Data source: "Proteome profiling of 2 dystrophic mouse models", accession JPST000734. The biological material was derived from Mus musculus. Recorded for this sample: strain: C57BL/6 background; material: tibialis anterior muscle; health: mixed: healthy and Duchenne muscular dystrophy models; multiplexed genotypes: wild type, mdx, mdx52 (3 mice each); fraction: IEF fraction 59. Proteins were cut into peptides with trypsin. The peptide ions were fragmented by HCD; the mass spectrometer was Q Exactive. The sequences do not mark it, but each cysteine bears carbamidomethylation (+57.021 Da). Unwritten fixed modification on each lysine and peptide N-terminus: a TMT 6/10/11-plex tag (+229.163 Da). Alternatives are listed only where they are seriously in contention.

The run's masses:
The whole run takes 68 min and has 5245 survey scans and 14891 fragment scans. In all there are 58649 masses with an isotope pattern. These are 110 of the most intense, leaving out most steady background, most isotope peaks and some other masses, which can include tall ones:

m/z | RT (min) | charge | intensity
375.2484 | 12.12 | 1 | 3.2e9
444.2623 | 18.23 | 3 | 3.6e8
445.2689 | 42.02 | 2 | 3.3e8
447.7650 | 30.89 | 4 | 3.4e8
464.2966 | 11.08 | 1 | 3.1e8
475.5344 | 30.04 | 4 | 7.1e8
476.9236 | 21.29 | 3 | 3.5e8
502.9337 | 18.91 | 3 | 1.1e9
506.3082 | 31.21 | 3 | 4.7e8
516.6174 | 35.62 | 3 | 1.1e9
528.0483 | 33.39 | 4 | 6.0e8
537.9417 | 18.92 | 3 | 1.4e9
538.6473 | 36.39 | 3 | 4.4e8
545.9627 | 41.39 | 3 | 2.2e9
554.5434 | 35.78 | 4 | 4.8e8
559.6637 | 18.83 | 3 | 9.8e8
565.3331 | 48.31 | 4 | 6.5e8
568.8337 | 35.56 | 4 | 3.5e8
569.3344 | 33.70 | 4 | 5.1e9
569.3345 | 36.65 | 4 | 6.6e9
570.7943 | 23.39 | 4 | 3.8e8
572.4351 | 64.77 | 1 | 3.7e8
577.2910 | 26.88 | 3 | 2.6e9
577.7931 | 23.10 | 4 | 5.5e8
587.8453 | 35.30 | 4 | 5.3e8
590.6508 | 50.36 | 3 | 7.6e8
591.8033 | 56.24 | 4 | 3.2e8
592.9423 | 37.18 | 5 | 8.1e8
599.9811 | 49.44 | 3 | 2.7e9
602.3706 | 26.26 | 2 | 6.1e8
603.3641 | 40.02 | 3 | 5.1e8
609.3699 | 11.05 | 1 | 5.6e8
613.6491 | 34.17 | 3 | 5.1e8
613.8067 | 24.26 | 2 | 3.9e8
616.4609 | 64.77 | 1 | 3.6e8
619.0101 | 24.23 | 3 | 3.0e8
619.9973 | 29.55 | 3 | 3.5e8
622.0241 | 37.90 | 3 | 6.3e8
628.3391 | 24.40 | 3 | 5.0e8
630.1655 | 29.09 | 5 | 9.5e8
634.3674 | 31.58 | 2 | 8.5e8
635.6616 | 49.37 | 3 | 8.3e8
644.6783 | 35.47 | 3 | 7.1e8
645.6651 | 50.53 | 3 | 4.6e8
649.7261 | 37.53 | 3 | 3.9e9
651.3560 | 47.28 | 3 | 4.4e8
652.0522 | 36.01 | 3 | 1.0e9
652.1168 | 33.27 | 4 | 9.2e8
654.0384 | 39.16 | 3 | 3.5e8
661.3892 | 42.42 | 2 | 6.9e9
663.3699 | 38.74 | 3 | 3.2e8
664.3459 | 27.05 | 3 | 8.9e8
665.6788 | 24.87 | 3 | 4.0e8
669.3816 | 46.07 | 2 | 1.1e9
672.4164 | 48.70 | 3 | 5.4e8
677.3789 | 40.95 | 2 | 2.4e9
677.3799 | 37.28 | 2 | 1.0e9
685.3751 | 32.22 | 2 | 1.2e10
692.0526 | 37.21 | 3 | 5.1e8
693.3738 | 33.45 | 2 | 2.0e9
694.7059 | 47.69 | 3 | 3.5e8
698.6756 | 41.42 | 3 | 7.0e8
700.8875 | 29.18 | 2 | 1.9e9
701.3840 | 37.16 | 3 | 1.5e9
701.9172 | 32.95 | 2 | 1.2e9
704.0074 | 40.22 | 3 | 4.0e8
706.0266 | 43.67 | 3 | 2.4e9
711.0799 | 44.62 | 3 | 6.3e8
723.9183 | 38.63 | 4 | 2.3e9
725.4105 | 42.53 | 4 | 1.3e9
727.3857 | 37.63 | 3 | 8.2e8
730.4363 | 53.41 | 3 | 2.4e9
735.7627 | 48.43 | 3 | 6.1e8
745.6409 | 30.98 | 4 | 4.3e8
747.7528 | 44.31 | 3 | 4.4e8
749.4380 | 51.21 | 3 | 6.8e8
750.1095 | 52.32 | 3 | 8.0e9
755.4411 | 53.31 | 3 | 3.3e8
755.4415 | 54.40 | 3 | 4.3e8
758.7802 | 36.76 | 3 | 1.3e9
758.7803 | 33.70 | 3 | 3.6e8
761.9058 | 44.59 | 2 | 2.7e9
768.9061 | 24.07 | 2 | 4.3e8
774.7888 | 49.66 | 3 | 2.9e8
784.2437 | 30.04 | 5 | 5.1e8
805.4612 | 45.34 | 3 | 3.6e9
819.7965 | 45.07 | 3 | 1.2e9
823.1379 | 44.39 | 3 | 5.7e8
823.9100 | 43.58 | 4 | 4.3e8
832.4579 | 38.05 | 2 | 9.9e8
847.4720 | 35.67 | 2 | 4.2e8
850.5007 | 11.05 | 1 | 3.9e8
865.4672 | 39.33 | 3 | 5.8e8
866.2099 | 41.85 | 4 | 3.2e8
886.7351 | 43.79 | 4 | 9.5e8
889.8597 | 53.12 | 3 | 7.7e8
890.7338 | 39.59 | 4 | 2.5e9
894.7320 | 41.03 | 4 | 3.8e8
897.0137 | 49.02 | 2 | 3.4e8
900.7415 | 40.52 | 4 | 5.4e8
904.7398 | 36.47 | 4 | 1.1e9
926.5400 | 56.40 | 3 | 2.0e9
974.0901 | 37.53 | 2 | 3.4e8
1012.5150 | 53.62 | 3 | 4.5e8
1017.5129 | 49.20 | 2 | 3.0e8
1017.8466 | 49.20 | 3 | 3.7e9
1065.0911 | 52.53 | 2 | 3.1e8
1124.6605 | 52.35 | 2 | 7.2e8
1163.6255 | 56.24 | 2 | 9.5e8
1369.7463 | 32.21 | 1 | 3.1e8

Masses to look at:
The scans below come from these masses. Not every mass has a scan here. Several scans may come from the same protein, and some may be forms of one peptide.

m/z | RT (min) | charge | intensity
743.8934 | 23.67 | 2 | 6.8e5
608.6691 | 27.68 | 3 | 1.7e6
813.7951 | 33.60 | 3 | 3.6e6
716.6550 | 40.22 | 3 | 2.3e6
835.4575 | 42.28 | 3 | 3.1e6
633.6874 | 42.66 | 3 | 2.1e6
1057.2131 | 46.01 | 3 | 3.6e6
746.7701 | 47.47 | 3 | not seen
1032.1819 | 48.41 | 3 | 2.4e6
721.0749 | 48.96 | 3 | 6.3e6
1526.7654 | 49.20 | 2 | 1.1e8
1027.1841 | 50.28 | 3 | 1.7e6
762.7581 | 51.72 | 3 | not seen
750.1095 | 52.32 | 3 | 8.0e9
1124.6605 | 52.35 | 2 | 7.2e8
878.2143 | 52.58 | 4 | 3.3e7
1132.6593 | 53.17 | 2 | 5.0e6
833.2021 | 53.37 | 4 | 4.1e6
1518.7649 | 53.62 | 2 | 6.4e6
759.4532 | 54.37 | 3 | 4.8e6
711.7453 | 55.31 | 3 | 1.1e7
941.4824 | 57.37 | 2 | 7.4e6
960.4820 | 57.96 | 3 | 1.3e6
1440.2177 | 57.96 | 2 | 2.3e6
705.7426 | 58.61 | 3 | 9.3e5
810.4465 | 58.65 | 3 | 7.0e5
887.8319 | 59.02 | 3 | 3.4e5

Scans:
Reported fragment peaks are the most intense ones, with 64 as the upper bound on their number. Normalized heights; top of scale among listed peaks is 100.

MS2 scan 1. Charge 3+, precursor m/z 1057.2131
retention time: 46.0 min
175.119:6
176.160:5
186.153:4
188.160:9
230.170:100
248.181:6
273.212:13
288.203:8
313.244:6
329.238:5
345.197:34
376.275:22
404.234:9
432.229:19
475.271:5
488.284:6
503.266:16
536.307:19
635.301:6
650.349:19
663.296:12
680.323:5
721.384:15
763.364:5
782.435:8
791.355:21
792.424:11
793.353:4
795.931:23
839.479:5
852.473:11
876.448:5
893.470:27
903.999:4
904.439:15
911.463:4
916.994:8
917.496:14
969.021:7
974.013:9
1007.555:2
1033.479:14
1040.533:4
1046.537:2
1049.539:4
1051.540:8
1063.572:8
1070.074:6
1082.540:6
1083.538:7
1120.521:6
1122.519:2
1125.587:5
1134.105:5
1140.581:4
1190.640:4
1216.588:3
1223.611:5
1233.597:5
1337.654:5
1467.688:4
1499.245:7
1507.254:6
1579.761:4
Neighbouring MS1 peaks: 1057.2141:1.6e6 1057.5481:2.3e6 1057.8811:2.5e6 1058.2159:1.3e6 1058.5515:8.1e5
Sequence: DSACQLESLKLENCGITAANCK, almost certain, 99%
Ion assignments: 230.17 (whole tag), 345.20 (b1), 376.28 (y1), 404.23 (a2), 432.23 (b2), 475.27 (a3), 503.27 (b3), 536.31 (y2), 635.30 (a4), 650.35 (y3), 663.30 (b4), 721.38 (y4), 763.36 (a5), 791.36 (b5), 792.42 (y5), 795.93 (b10++), 852.47 (b11++), 876.45 (y6-NH3), 893.47 (y6), 904.44 (b6), 916.99 (b12++), 917.50 (b12++ isotope), 969.02 (y13++), 974.01 (b13++), 1033.48 (b7), 1051.54 (prec-NH3+++), 1063.57 (y8), 1082.54 (b15++), 1120.52 (b8), 1223.61 (y9), 1233.60 (b9), 1337.65 (y10)

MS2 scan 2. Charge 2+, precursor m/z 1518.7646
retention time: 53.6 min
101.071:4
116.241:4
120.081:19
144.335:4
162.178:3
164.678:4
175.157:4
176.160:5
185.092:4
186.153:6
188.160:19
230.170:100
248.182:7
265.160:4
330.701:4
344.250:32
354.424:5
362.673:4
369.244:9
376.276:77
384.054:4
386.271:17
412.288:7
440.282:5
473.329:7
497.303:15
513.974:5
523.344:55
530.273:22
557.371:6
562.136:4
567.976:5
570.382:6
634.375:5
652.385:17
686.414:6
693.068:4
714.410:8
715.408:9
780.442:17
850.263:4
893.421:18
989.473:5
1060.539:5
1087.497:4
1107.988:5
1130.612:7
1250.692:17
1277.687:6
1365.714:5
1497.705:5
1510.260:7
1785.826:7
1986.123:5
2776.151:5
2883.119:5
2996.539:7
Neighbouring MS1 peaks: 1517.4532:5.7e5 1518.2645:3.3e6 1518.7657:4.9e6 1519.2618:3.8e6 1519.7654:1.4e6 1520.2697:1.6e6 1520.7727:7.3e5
Sequence: RAGAEGSSNVFSMFDQTQIQEFK picked at isotope +1, highly likely, 90%
Ion assignments: 101.07 (immonium Q), 120.08 (immonium F), 230.17 (whole tag), 376.28 (y1), 386.27 (b1), 440.28 (b2-NH3), 497.30 (b3-NH3), 523.34 (y2), 634.38 (y3-H2O), 652.39 (y3), 686.41 (a5), 714.41 (b5), 715.41 (b5 isotope), 780.44 (y4), 893.42 (b15++), 1250.69 (y8), 1365.71 (y9), 1785.83 (b15)

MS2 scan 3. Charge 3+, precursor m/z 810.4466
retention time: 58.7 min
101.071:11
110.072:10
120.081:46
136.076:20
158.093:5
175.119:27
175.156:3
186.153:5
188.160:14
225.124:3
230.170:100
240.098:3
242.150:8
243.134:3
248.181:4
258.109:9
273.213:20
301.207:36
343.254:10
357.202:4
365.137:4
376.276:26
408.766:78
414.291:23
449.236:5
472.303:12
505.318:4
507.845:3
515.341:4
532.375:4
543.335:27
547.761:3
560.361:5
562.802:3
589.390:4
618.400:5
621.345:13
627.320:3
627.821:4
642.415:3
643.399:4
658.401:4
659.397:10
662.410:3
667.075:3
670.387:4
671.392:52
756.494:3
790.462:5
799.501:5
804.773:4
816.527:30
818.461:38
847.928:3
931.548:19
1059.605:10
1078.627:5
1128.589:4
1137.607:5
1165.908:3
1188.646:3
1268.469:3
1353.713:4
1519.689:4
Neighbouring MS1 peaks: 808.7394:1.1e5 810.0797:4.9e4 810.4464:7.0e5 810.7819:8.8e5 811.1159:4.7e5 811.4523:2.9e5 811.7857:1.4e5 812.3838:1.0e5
Sequence: ALEQFLQEYFDGNLKR, almost certain, 99%
Ion assignments: 101.07 (immonium Q), 120.08 (immonium F), 136.08 (immonium Y), 158.09 (y1-NH3), 175.12 (y1), 225.12 (internal LE-H2O), 230.17 (whole tag), 240.10 (internal EQ-H2O), 242.15 (internal LQ), 243.13 (internal LE), 258.11 (internal EQ), 273.21 (a1), 301.21 (b1), 408.77 (y5++), 414.29 (b2), 515.34 (a3), 532.38 (y2), 543.34 (b3), 621.35 (y8++), 642.42 (internal GNLK), 643.40 (a4), 671.39 (b4), 790.46 (a5), 799.50 (y5-NH3), 804.77 (prec-NH3+++), 816.53 (y5), 818.46 (b5), 931.55 (b6), 1059.61 (b7), 1078.63 (y7), 1188.65 (b8), 1353.71 (y9-NH3)

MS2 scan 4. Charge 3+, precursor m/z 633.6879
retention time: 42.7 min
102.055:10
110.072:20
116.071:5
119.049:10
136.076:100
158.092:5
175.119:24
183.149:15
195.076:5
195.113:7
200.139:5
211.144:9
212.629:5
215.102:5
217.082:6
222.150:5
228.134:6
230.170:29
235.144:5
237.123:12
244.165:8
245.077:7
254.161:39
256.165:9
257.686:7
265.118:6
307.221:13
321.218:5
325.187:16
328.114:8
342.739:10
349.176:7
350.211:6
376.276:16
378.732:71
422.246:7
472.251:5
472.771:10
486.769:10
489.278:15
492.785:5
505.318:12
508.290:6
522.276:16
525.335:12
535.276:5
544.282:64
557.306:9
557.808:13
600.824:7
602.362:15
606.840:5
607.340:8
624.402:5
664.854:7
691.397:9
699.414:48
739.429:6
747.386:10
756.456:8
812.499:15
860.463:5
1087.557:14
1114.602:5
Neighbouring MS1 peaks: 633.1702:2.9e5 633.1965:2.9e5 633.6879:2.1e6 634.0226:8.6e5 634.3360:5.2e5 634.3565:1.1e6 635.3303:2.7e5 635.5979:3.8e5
Sequence: RGVVDSEDLPLNISR, more likely than not, 80% / RGVVDSEDIPLNLSR, less likely, 20%
The sequence fits with Ile and with Leu.
Ion assignments (first sequence): 102.06 (immonium E), 158.09 (y1-NH3), 175.12 (y1), 183.15 (internal LP-CO), 200.14 (internal LN-CO), 211.14 (internal LP), 215.10 (internal VD), 217.08 (internal SE), 222.15 (b2++), 228.13 (internal LN), 230.17 (whole tag), 245.08 (internal ED), 256.17 (internal GVV), 321.22 (b4++), 325.19 (internal PLN), 350.21 (y6++), 378.73 (b5++), 422.25 (b6++), 472.25 (y4-NH3), 486.77 (b7++), 489.28 (y4), 525.34 (b3-NH3), 535.28 (b8-H2O++), 544.28 (b8++), 600.82 (b9++), 602.36 (y5), 624.40 (b4-NH3), 699.41 (y6), 739.43 (b5-NH3), 756.46 (b5), 812.50 (y7), 1087.56 (b8)

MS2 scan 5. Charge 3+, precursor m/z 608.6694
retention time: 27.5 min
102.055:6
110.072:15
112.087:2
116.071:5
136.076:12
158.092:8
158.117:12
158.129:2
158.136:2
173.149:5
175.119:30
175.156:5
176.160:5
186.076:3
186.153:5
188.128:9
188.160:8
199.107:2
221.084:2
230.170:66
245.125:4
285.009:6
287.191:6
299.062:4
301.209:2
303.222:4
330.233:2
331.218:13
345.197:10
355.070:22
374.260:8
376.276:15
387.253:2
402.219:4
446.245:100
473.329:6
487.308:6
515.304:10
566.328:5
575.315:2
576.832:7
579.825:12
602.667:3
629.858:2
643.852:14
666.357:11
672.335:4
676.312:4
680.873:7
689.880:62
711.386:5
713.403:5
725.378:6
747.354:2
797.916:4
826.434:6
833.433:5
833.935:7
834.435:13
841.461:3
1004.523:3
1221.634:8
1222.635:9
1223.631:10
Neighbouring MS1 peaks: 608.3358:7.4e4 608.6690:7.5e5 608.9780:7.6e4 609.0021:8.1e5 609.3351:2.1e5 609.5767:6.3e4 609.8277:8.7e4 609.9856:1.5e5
Sequence: TDPEKEQYLSR, almost certain, 99%
Ion assignments: 102.06 (immonium E), 112.09 (immonium R-NH3), 136.08 (immonium Y), 158.09 (y1-NH3), 175.12 (y1), 230.17 (whole tag), 245.13 (y2-NH3), 303.22 (a1), 331.22 (b1), 446.25 (b2), 487.31 (internal EK), 515.30 (b5++), 576.83 (y7++), 579.83 (b6++), 602.67 (prec-H2O+++), 643.85 (b7++), 666.36 (y5), 672.34 (b4), 680.87 (y9-H2O++), 689.88 (y9++), 713.40 (internal PEKE), 725.38 (b8++), 841.46 (internal PEKEQ), 1004.52 (internal PEKEQY)

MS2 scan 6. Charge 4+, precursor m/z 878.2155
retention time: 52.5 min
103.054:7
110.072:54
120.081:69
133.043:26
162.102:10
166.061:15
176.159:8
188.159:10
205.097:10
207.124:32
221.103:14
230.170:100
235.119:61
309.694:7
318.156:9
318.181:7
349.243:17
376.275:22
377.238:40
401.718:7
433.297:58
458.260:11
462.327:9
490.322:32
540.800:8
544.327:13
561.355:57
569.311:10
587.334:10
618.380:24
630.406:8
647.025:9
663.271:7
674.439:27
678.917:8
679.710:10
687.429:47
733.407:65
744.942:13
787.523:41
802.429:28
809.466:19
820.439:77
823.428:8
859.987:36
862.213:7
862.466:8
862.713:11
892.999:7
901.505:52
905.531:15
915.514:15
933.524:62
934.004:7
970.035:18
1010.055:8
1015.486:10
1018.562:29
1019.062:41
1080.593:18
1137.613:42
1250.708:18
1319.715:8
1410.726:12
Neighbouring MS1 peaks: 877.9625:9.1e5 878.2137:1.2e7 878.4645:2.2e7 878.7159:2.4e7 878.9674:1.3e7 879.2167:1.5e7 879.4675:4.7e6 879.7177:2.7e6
Sequence: FIQDSIFGLCPHM[+15.9949]TEDNKDLIQGK, almost certain, 99%
Ion assignments: 110.07 (immonium H), 120.08 (immonium F), 133.04 (immonium C(cam)), 205.10 (internal FG), 207.12 (internal PH-CO), 230.17 (whole tag), 235.12 (internal PH), 318.18 (internal IFG), 349.24 (a1), 376.28 (y1), 377.24 (b1), 433.30 (y2), 462.33 (a2), 490.32 (b2), 544.33 (y3-NH3), 561.36 (y3), 587.33 (internal DNK), 618.38 (b3), 630.41 (y7++), 674.44 (y4), 678.92 (y8-NH3++), 687.43 (y8++), 733.41 (b4), 744.94 (y9++), 787.52 (y5), 802.43 (b5-H2O), 809.47 (y10++), 820.44 (b5), 859.99 (y11++), 862.21 (prec-CH4SO++++), 862.47 (prec-CH4SO++++ isotope), 862.71 (prec-CH4SO++++ 2nd isotope), 905.53 (a6), 915.51 (b6-H2O), 933.52 (b6), 1080.59 (b7), 1137.61 (b8), 1250.71 (b9), 1410.73 (b10)

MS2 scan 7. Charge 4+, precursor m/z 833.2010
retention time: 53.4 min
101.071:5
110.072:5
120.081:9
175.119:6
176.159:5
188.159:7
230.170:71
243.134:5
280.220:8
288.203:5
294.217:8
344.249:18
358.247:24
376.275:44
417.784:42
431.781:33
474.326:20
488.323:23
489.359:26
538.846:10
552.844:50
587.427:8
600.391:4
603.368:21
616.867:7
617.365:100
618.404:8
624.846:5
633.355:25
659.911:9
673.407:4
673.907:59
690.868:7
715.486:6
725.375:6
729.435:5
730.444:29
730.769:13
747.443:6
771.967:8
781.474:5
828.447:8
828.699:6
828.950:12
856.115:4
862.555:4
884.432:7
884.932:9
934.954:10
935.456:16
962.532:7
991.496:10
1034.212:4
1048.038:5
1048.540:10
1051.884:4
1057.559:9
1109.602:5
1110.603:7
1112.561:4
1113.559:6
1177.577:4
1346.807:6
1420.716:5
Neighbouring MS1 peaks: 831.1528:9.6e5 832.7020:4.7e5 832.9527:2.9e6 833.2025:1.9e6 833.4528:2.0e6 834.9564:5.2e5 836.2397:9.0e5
Sequence: KQFLEELLTTQCDRFSQEEIK, highly likely, 90%
Ion assignments: 101.07 (immonium Q), 120.08 (immonium F), 230.17 (whole tag), 243.13 (internal LE), 294.22 (b1++), 358.25 (b2++), 376.28 (y1), 431.78 (b3++), 488.32 (b4++), 489.36 (y2), 552.84 (b5++), 587.43 (b1), 600.39 (y3-H2O), 617.37 (b6++), 618.40 (y3), 624.85 (y8-NH3++), 633.36 (y8++), 673.91 (b7++), 690.87 (y9++), 715.49 (b2), 729.44 (y4-H2O), 730.44 (b8++), 747.44 (y4), 771.97 (b9-H2O++), 828.70 (prec-H2O++++), 828.95 (prec-NH3++++), 862.56 (b3), 962.53 (y6), 1109.60 (y7), 1110.60 (prec+++), 1113.56 (y16++), 1346.81 (b7)

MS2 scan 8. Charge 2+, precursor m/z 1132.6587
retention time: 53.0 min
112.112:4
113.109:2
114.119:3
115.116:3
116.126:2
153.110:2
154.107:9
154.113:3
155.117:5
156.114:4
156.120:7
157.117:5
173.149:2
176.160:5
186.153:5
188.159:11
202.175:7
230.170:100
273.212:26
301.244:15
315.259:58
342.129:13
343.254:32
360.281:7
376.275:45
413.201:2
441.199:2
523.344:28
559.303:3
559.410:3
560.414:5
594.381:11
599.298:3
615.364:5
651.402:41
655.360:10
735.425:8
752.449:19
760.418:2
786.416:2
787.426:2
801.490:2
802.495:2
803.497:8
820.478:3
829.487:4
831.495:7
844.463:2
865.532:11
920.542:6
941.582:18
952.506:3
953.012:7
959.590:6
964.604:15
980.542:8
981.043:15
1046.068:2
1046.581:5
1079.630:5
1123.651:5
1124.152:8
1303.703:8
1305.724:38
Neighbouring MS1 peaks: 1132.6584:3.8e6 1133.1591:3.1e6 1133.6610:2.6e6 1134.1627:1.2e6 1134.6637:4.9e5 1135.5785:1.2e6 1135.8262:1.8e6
Sequence: no reliable match

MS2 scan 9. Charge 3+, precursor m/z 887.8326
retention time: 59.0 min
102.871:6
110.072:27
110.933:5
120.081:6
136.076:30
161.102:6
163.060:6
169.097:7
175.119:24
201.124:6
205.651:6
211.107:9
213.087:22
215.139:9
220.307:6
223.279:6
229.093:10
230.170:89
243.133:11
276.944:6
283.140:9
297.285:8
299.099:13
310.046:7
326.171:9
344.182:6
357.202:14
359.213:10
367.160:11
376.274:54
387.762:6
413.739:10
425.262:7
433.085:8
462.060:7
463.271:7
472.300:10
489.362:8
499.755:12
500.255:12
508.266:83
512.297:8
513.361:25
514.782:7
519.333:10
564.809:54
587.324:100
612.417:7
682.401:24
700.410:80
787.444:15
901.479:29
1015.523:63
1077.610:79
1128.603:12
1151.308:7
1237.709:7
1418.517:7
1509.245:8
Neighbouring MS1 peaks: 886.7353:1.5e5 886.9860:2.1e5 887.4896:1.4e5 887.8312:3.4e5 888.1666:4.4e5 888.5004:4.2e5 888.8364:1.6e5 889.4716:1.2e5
Sequence: ELDLSNNLLETLPANLGLSHLR, almost certain, 99%
Ion assignments: 110.07 (immonium H), 169.10 (internal PA), 175.12 (y1), 201.12 (internal LS), 215.14 (internal TL), 229.09 (internal NN), 230.17 (whole tag), 243.13 (internal LE), 283.14 (internal PAN), 326.17 (internal LET-H2O), 344.18 (internal LET), 359.21 (b1), 425.26 (y3), 472.30 (b2), 512.30 (y4), 587.32 (b3), 682.40 (y6), 700.41 (b4), 787.44 (b5), 901.48 (b6), 1015.52 (b7), 1077.61 (y10), 1128.60 (b8)

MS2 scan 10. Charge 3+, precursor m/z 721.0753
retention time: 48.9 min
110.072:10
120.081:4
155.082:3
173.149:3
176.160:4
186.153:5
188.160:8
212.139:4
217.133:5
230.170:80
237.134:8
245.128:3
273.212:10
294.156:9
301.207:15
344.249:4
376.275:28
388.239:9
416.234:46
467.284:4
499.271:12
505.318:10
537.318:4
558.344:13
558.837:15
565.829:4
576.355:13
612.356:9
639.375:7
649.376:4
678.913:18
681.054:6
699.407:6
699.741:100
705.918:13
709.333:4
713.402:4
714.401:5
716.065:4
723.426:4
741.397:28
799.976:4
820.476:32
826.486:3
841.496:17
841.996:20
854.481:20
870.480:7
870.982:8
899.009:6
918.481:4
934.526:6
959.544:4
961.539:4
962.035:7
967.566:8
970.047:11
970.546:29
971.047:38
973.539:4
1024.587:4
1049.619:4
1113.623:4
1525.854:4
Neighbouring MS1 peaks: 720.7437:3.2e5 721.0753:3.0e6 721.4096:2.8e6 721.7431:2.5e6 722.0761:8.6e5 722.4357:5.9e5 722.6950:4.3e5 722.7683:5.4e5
Sequence: ADM[+15.9949]IELLGPRPFAEK, almost certain, 99%
Ion assignments: 120.08 (immonium F), 230.17 (whole tag), 273.21 (a1), 301.21 (b1), 376.28 (y1), 388.24 (a2), 416.23 (b2), 499.27 (b3-CH4SO), 505.32 (y2), 537.32 (y7++), 558.34 (y3-H2O), 565.83 (y8++), 576.36 (y3), 612.36 (b4-CH4SO), 678.91 (y10++), 699.74 (prec-CH4SO+++), 723.43 (y4), 741.40 (b5-CH4SO), 799.98 (y12++), 820.48 (y5), 854.48 (b6-CH4SO), 918.48 (b6), 959.54 (y6-NH3), 967.57 (b7-CH4SO), 1024.59 (b8-CH4SO), 1113.62 (y8-NH3)

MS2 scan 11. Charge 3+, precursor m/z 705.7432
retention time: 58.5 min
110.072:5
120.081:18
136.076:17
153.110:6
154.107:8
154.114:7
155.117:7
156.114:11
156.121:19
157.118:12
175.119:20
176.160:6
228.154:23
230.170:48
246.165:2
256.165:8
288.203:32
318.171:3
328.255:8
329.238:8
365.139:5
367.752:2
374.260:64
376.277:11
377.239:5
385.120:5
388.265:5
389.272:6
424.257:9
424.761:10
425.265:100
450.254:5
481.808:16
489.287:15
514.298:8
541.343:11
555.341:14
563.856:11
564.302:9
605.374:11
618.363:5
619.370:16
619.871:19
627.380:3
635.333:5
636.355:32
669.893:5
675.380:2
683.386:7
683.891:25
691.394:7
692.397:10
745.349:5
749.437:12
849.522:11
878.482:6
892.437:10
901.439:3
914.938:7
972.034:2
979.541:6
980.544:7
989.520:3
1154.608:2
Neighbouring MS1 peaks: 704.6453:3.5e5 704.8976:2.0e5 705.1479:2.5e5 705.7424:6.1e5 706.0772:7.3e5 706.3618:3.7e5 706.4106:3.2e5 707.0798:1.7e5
Sequence: FKDIFQEIYD[-18.0106]K, highly likely, 90%
Ion assignments: 120.08 (immonium F), 136.08 (immonium Y), 230.17 (whole tag), 367.75 (b2++), 376.28 (y1), 377.24 (b1), 425.27 (b3++), 481.81 (b4++), 555.34 (b5++), 619.37 (b6++), 619.87 (b6++ isotope), 636.36 (y3), 675.38 (b7-NH3++), 683.89 (b7++), 749.44 (y4), 849.52 (b3), 878.48 (y5), 989.52 (y6-NH3)

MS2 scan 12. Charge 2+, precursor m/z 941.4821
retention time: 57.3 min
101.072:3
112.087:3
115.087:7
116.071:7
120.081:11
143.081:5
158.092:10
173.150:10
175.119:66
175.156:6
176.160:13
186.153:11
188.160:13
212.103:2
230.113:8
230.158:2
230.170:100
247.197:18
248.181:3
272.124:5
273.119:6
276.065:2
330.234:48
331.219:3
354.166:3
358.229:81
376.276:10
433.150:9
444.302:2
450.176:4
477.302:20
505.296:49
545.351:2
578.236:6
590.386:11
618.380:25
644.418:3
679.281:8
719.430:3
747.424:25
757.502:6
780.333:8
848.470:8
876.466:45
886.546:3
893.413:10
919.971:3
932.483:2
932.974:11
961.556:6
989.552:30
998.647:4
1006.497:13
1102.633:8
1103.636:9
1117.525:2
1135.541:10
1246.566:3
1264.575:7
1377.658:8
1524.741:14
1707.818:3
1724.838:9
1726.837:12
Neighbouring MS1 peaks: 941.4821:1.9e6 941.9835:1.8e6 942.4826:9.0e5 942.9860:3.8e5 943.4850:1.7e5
Sequence: QFLEELLTTQCDR, almost certain, 99%
Ion assignments: 101.07 (immonium Q), 112.09 (immonium R-NH3), 120.08 (immonium F), 158.09 (y1-NH3), 175.12 (y1), 212.10 (internal TQ-H2O), 230.11 (internal TQ), 230.17 (whole tag), 273.12 (y2-NH3), 276.07 (internal CD), 330.23 (a1), 358.23 (b1), 433.15 (y3-NH3), 450.18 (y3), 477.30 (a2), 505.30 (b2), 578.24 (y4), 590.39 (a3), 618.38 (b3), 679.28 (y5), 719.43 (a4), 747.42 (b4), 780.33 (y6), 848.47 (a5), 876.47 (b5), 893.41 (y7), 932.48 (prec-H2O++), 932.97 (prec-NH3++), 961.56 (a6), 989.55 (b6), 1006.50 (y8), 1102.63 (b7), 1103.64 (b7 isotope), 1117.53 (y9-H2O), 1135.54 (y9), 1246.57 (y10-H2O), 1264.58 (y10), 1377.66 (y11), 1524.74 (y12)

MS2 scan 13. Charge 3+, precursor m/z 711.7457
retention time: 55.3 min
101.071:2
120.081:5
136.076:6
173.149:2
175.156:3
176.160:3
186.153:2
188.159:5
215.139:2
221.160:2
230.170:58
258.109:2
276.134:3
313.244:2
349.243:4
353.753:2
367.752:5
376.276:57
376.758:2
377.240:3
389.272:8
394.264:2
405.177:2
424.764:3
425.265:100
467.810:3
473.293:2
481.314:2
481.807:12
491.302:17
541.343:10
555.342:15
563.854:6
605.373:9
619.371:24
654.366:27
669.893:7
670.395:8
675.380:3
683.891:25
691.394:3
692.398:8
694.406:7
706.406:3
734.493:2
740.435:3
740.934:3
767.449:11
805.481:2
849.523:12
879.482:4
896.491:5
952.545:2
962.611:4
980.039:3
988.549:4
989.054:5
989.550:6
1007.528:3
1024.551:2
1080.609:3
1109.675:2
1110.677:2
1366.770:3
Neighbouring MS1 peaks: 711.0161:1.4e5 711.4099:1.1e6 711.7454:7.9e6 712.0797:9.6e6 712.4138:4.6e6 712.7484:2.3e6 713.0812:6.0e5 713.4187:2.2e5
Compared with scan 11, this peptide measures about 18.01 Da heavier. Shared peaks include scan 11's b2++, b3, b3++, b4++, b5++, b6++, b7++ and y1. Moved by the same mass: scan 11's y3 to 654.37, y4 to 767.45, y5 to 896.49.
Sequence: FKDIFQEIYDK, almost certain, 99%
Ion assignments: 101.07 (immonium Q), 120.08 (immonium F), 136.08 (immonium Y), 230.17 (whole tag), 258.11 (internal QE), 276.13 (internal FQ), 349.24 (a1), 367.75 (b2++), 376.28 (y1), 377.24 (b1), 405.18 (internal FQE), 425.27 (b3++), 473.29 (y2-H2O), 481.81 (b4++), 491.30 (y2), 555.34 (b5++), 619.37 (b6++), 654.37 (y3), 675.38 (b7-NH3++), 683.89 (b7++), 734.49 (b2), 740.44 (b8++), 740.93 (b8++ isotope), 767.45 (y4), 849.52 (b3), 879.48 (b10++), 896.49 (y5), 962.61 (b4), 1007.53 (y6-NH3), 1024.55 (y6), 1109.68 (b5), 1110.68 (b5 isotope), 1366.77 (b7)

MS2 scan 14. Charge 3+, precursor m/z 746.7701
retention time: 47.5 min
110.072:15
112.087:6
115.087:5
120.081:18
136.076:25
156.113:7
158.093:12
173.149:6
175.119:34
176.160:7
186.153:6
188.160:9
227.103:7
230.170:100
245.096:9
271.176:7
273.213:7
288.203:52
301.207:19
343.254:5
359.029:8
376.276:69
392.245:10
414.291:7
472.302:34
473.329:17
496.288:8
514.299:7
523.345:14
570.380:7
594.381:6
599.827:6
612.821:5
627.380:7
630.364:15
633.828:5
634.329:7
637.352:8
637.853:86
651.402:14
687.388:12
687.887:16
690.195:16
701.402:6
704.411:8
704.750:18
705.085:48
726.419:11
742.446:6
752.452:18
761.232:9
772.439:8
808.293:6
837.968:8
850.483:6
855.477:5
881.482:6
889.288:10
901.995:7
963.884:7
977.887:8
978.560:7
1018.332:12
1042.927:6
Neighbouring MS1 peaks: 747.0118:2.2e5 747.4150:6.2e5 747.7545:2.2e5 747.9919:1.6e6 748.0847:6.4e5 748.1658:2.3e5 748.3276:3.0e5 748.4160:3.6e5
Sequence: LKGADSEDVITGAFK, more likely than not, 75%
Ion assignments: 120.08 (immonium F), 230.17 (whole tag), 343.25 (b1), 376.28 (y1), 472.30 (b5++), 523.35 (y2), 594.38 (y3), 637.85 (b8++), 651.40 (y4), 687.39 (b9++), 687.89 (b9++ isotope), 752.45 (y5)

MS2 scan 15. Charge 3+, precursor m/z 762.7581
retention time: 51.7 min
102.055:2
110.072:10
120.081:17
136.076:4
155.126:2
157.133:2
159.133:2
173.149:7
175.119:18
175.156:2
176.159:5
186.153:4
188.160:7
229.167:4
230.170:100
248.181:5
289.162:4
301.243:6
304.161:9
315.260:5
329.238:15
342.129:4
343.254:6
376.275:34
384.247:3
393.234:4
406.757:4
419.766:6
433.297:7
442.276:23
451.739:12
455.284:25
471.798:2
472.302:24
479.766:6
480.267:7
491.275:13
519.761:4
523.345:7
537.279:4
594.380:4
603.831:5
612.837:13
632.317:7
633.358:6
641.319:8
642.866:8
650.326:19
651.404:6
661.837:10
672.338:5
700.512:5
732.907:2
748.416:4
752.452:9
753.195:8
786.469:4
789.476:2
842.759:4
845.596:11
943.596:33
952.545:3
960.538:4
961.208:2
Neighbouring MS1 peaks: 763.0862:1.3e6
Sequence: LKGADPEDVITGAFK, carrying a calcium ion in place of two protons (+37.947 Da) at an undetermined site, highly likely, 90%
Ion assignments: 120.08 (immonium F), 230.17 (whole tag), 315.26 (a1), 343.25 (b1), 376.28 (y1), 472.30 (b5++), 523.35 (y2), 594.38 (y3), 651.40 (y4), 661.84 (b8++), 672.34 (y10++), 700.51 (b2), 752.45 (y5), 943.60 (b5)

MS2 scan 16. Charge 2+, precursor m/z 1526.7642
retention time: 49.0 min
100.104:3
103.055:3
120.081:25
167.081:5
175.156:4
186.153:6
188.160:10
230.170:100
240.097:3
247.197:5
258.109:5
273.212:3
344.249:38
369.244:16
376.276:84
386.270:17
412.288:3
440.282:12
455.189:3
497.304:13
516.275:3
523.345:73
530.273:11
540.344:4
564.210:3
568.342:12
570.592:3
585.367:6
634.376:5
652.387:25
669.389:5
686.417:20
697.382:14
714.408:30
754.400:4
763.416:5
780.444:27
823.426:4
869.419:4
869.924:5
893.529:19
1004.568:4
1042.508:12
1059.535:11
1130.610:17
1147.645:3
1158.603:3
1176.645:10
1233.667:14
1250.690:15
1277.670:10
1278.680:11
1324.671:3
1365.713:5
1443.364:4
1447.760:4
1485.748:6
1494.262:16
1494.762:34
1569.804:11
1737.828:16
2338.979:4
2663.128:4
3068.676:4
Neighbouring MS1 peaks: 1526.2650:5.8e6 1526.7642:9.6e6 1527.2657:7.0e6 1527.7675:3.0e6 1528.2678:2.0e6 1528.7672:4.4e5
Sequence: RAGAEGSSNVFSM[+15.9949]FDQTQIQEFK picked at isotope +1, almost certain, 99%
Ion assignments: 120.08 (immonium F), 230.17 (whole tag), 240.10 (internal QE-H2O), 258.11 (internal QE), 376.28 (y1), 386.27 (b1), 440.28 (b2-NH3), 497.30 (b3-NH3), 523.35 (y2), 568.34 (b4-NH3), 585.37 (b4), 634.38 (y3-H2O), 652.39 (y3), 686.42 (a5), 697.38 (b5-NH3), 714.41 (b5), 754.40 (b6-NH3), 763.42 (y4-NH3), 780.44 (y4), 893.53 (y5), 1004.57 (y6-NH3), 1042.51 (b9-NH3), 1059.54 (b9), 1130.61 (a10), 1158.60 (b10), 1233.67 (y8-NH3), 1250.69 (y8), 1365.71 (y9), 1494.26 (prec-CH4SO++), 1494.76 (y10-H2O), 1737.83 (b15-CH4SO)

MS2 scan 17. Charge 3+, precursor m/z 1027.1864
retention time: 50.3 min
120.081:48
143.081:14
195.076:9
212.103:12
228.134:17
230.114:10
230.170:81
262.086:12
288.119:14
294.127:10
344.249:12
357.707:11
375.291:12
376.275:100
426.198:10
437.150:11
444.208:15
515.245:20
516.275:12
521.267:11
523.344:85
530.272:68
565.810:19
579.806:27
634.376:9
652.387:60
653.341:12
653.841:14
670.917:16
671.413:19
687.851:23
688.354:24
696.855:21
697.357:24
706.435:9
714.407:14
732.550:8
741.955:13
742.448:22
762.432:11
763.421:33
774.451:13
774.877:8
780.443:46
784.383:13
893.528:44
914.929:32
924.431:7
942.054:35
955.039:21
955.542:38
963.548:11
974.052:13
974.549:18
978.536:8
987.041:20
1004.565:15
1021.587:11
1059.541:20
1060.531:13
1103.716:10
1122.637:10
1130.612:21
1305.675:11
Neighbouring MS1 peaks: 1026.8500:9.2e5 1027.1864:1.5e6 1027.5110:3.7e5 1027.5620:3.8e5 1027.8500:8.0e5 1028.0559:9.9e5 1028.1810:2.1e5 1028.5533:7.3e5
Sequence: no reliable match

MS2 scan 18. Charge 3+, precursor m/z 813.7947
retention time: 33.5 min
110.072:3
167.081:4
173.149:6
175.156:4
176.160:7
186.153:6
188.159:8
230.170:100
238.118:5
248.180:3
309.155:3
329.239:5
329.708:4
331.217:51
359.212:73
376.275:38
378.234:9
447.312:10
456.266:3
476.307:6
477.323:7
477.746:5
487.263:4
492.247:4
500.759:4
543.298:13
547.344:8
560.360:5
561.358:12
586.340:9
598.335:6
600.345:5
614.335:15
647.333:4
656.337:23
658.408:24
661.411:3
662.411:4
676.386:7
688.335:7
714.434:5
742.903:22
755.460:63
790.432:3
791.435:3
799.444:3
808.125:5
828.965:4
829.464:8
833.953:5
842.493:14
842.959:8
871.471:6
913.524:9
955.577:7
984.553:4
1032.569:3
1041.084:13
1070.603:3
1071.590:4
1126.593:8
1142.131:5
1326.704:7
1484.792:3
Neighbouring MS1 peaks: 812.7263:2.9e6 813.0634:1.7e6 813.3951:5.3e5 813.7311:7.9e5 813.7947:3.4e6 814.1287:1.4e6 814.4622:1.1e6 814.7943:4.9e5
Sequence: EPSAPATEKDLSPPNAK, almost certain, 99%
Ion assignments: 230.17 (whole tag), 309.16 (internal PPN), 329.71 (y4++), 331.22 (a1), 359.21 (b1), 376.28 (y1), 378.23 (y5++), 447.31 (y2), 456.27 (b2), 543.30 (b3), 561.36 (y3), 586.34 (a4), 614.34 (b4), 658.41 (y4), 676.39 (b9-H2O++), 714.43 (y9++), 742.90 (b10++), 755.46 (y5), 790.43 (b11-H2O++), 799.44 (b11++), 808.13 (prec-NH3+++), 833.95 (b12-H2O++), 842.49 (y6), 842.96 (b12++), 871.47 (internal PATEKD), 913.52 (y13++), 955.58 (y7), 1041.08 (y16++), 1070.60 (y8), 1484.79 (b10)

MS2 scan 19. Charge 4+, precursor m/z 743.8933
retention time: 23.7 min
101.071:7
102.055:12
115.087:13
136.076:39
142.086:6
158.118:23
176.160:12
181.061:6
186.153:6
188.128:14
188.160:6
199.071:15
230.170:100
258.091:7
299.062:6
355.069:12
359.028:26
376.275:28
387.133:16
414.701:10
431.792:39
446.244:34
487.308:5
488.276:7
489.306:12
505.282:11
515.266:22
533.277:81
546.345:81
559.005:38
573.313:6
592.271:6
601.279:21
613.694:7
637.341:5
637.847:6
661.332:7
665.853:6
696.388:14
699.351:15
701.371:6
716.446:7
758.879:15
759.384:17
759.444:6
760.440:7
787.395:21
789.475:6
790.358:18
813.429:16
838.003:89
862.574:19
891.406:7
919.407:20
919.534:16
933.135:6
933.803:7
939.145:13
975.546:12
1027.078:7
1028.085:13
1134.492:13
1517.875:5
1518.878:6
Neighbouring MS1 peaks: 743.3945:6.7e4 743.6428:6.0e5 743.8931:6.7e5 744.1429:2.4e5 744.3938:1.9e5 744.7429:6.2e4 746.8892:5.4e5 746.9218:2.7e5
Sequence: SESPCESQYPNEKDKEK picked at isotope +1, almost certain, 99%
Ion assignments: 101.07 (immonium Q), 102.06 (immonium E), 136.08 (immonium Y), 230.17 (whole tag), 258.09 (internal PC), 376.28 (y1), 387.13 (internal PCE), 431.79 (y3++), 446.24 (b2), 487.31 (y2-H2O), 489.31 (y4++), 505.28 (a3), 515.27 (b3-H2O), 533.28 (b3), 559.01 (y8+++), 789.48 (y7++), 790.36 (b5), 813.43 (internal PNEKD), 838.00 (y8++), 862.57 (y3), 891.41 (a6), 919.41 (b6), 919.53 (y9++), 1027.08 (y11++), 1134.49 (b8)

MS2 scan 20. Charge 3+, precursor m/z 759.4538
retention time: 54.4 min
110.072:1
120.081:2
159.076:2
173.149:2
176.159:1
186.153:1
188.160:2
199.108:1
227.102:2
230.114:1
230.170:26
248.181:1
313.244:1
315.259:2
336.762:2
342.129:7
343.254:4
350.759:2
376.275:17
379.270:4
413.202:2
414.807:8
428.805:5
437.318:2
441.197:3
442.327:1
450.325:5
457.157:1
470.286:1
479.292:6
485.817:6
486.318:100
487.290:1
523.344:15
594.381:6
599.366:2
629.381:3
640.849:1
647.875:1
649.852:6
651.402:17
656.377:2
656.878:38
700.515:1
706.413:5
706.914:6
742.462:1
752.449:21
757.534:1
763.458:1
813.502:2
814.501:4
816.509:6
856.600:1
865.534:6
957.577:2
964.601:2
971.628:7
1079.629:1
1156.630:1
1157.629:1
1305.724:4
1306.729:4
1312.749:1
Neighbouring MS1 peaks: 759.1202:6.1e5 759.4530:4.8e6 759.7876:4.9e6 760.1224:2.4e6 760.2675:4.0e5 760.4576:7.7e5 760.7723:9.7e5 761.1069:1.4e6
Sequence: no peptide assigned

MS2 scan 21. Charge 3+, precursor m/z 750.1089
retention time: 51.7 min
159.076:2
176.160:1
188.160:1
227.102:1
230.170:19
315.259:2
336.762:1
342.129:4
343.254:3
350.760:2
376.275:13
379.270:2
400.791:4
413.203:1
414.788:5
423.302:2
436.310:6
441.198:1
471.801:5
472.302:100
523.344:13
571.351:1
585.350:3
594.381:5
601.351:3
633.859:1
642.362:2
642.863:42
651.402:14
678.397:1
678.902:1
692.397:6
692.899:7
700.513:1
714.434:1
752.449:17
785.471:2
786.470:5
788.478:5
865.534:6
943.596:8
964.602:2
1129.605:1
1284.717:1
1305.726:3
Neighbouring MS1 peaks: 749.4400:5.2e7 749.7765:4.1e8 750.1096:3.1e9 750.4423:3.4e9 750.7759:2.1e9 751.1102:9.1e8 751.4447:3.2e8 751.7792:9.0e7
Relative to scan 15, the neutral mass is about 37.95 Da lighter. Recurring here: scan 15's b2, b5, b5++, y1, y2, y3, y4 and y5. Shifted by that mass, divided by the ion's charge: scan 15's b8++ to 642.86.
Sequence: LKGADPEDVITGAFK, almost certain, 99%
Ion assignments: 159.08 (internal TG), 227.10 (internal PE), 230.17 (whole tag), 315.26 (a1), 342.13 (internal DPE), 343.25 (b1), 350.76 (b2++), 376.28 (y1), 379.27 (b3++), 414.79 (b4++), 441.20 (internal PEDV), 472.30 (b5++), 523.34 (y2), 585.35 (b7++), 594.38 (y3), 601.35 (internal KGAD), 633.86 (b8-H2O++), 642.86 (b8++), 651.40 (y4), 692.40 (b9++), 692.90 (b9++ isotope), 700.51 (b2), 752.45 (y5), 865.53 (y6), 943.60 (b5), 964.60 (y7), 1284.72 (b8), 1305.73 (y10)

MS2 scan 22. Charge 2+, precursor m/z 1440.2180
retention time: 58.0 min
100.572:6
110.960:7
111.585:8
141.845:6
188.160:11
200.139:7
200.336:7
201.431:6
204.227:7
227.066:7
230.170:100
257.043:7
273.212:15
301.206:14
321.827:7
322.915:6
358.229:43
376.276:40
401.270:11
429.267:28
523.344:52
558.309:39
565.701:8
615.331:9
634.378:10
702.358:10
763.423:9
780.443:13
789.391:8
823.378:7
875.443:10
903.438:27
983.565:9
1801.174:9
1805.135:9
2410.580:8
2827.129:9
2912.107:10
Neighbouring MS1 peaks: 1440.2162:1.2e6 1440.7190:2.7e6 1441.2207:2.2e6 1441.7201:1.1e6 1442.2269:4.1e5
Sequence: AGAEGSSNVFSMFDQTQIQEFK, almost certain, 99%
Ion assignments: 230.17 (whole tag), 273.21 (a1), 301.21 (b1), 358.23 (b2), 376.28 (y1), 401.27 (a3), 429.27 (b3), 523.34 (y2), 558.31 (b4), 615.33 (b5), 634.38 (y3-H2O), 702.36 (b6), 763.42 (y4-NH3), 780.44 (y4), 789.39 (b7), 875.44 (a8), 903.44 (b8)

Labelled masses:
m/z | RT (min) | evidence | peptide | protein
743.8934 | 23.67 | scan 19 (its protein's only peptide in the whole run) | SESPCESQYPNEKDKEK picked at isotope +1 | Thoc2 (rests on one peptide)
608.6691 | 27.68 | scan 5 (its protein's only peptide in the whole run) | TDPEKEQYLSR | Adprhl1 (rests on one peptide)
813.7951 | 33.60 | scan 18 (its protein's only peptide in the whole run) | EPSAPATEKDLSPPNAK | Mylk2 (rests on one peptide)
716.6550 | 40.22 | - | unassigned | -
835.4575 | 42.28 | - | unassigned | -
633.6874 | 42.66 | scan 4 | RGVVDSEDLPLNISR (I or L uncertain) | Hsp90ab1 (or a close relative)
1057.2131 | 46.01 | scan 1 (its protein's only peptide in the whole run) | DSACQLESLKLENCGITAANCK | Rnh1 (rests on one peptide)
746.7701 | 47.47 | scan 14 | LKGADSEDVITGAFK (uncertain) | -
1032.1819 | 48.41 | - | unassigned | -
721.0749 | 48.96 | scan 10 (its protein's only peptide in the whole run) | ADM[+15.9949]IELLGPRPFAEK | Afg3l1 (rests on one peptide)
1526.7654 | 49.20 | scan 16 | RAGAEGSSNVFSM[+15.9949]FDQTQIQEFK picked at isotope +1 | Myl11
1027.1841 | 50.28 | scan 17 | unassigned | -
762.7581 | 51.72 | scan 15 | LKGADPEDVITGAFK with a calcium ion in place of two protons (+37.947 Da); the site is not settled | Myl11
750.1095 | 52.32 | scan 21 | LKGADPEDVITGAFK | Myl11
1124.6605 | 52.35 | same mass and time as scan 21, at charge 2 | LKGADPEDVITGAFK | Myl11
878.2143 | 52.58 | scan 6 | FIQDSIFGLCPHM[+15.9949]TEDNKDLIQGK | Pdia3
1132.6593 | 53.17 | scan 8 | unassigned | -
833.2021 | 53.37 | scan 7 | KQFLEELLTTQCDRFSQEEIK | Myl11
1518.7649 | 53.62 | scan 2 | RAGAEGSSNVFSMFDQTQIQEFK picked at isotope +1 | Myl11
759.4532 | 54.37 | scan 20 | unassigned | -
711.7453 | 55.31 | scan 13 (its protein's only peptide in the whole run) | FKDIFQEIYDK | Idh1 (rests on one peptide)
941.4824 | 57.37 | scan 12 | QFLEELLTTQCDR | Myl11
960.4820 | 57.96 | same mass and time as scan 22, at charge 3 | AGAEGSSNVFSMFDQTQIQEFK | Myl11
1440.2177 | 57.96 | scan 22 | AGAEGSSNVFSMFDQTQIQEFK | Myl11
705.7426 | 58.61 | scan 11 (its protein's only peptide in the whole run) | FKDIFQEIYD[-18.0106]K | Idh1 (rests on one peptide)
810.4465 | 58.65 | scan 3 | ALEQFLQEYFDGNLKR | Pdia3
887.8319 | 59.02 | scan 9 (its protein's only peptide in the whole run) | ELDLSNNLLETLPANLGLSHLR | LRWD1 (rests on one peptide)

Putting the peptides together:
- Scans 2, 7, 12, 15, 16, 21 and 22: 5 peptides of Myosin regulatory light chain 11 (Myl11, P97457). These scans cover residues 9-31, 91-105 and 117-137 of its 169 residues.
- Scans 3 and 6: 2 peptides of Protein disulfide-isomerase A3 (Pdia3, P27773). These scans cover residues 235-258 and 348-363 of its 505 residues.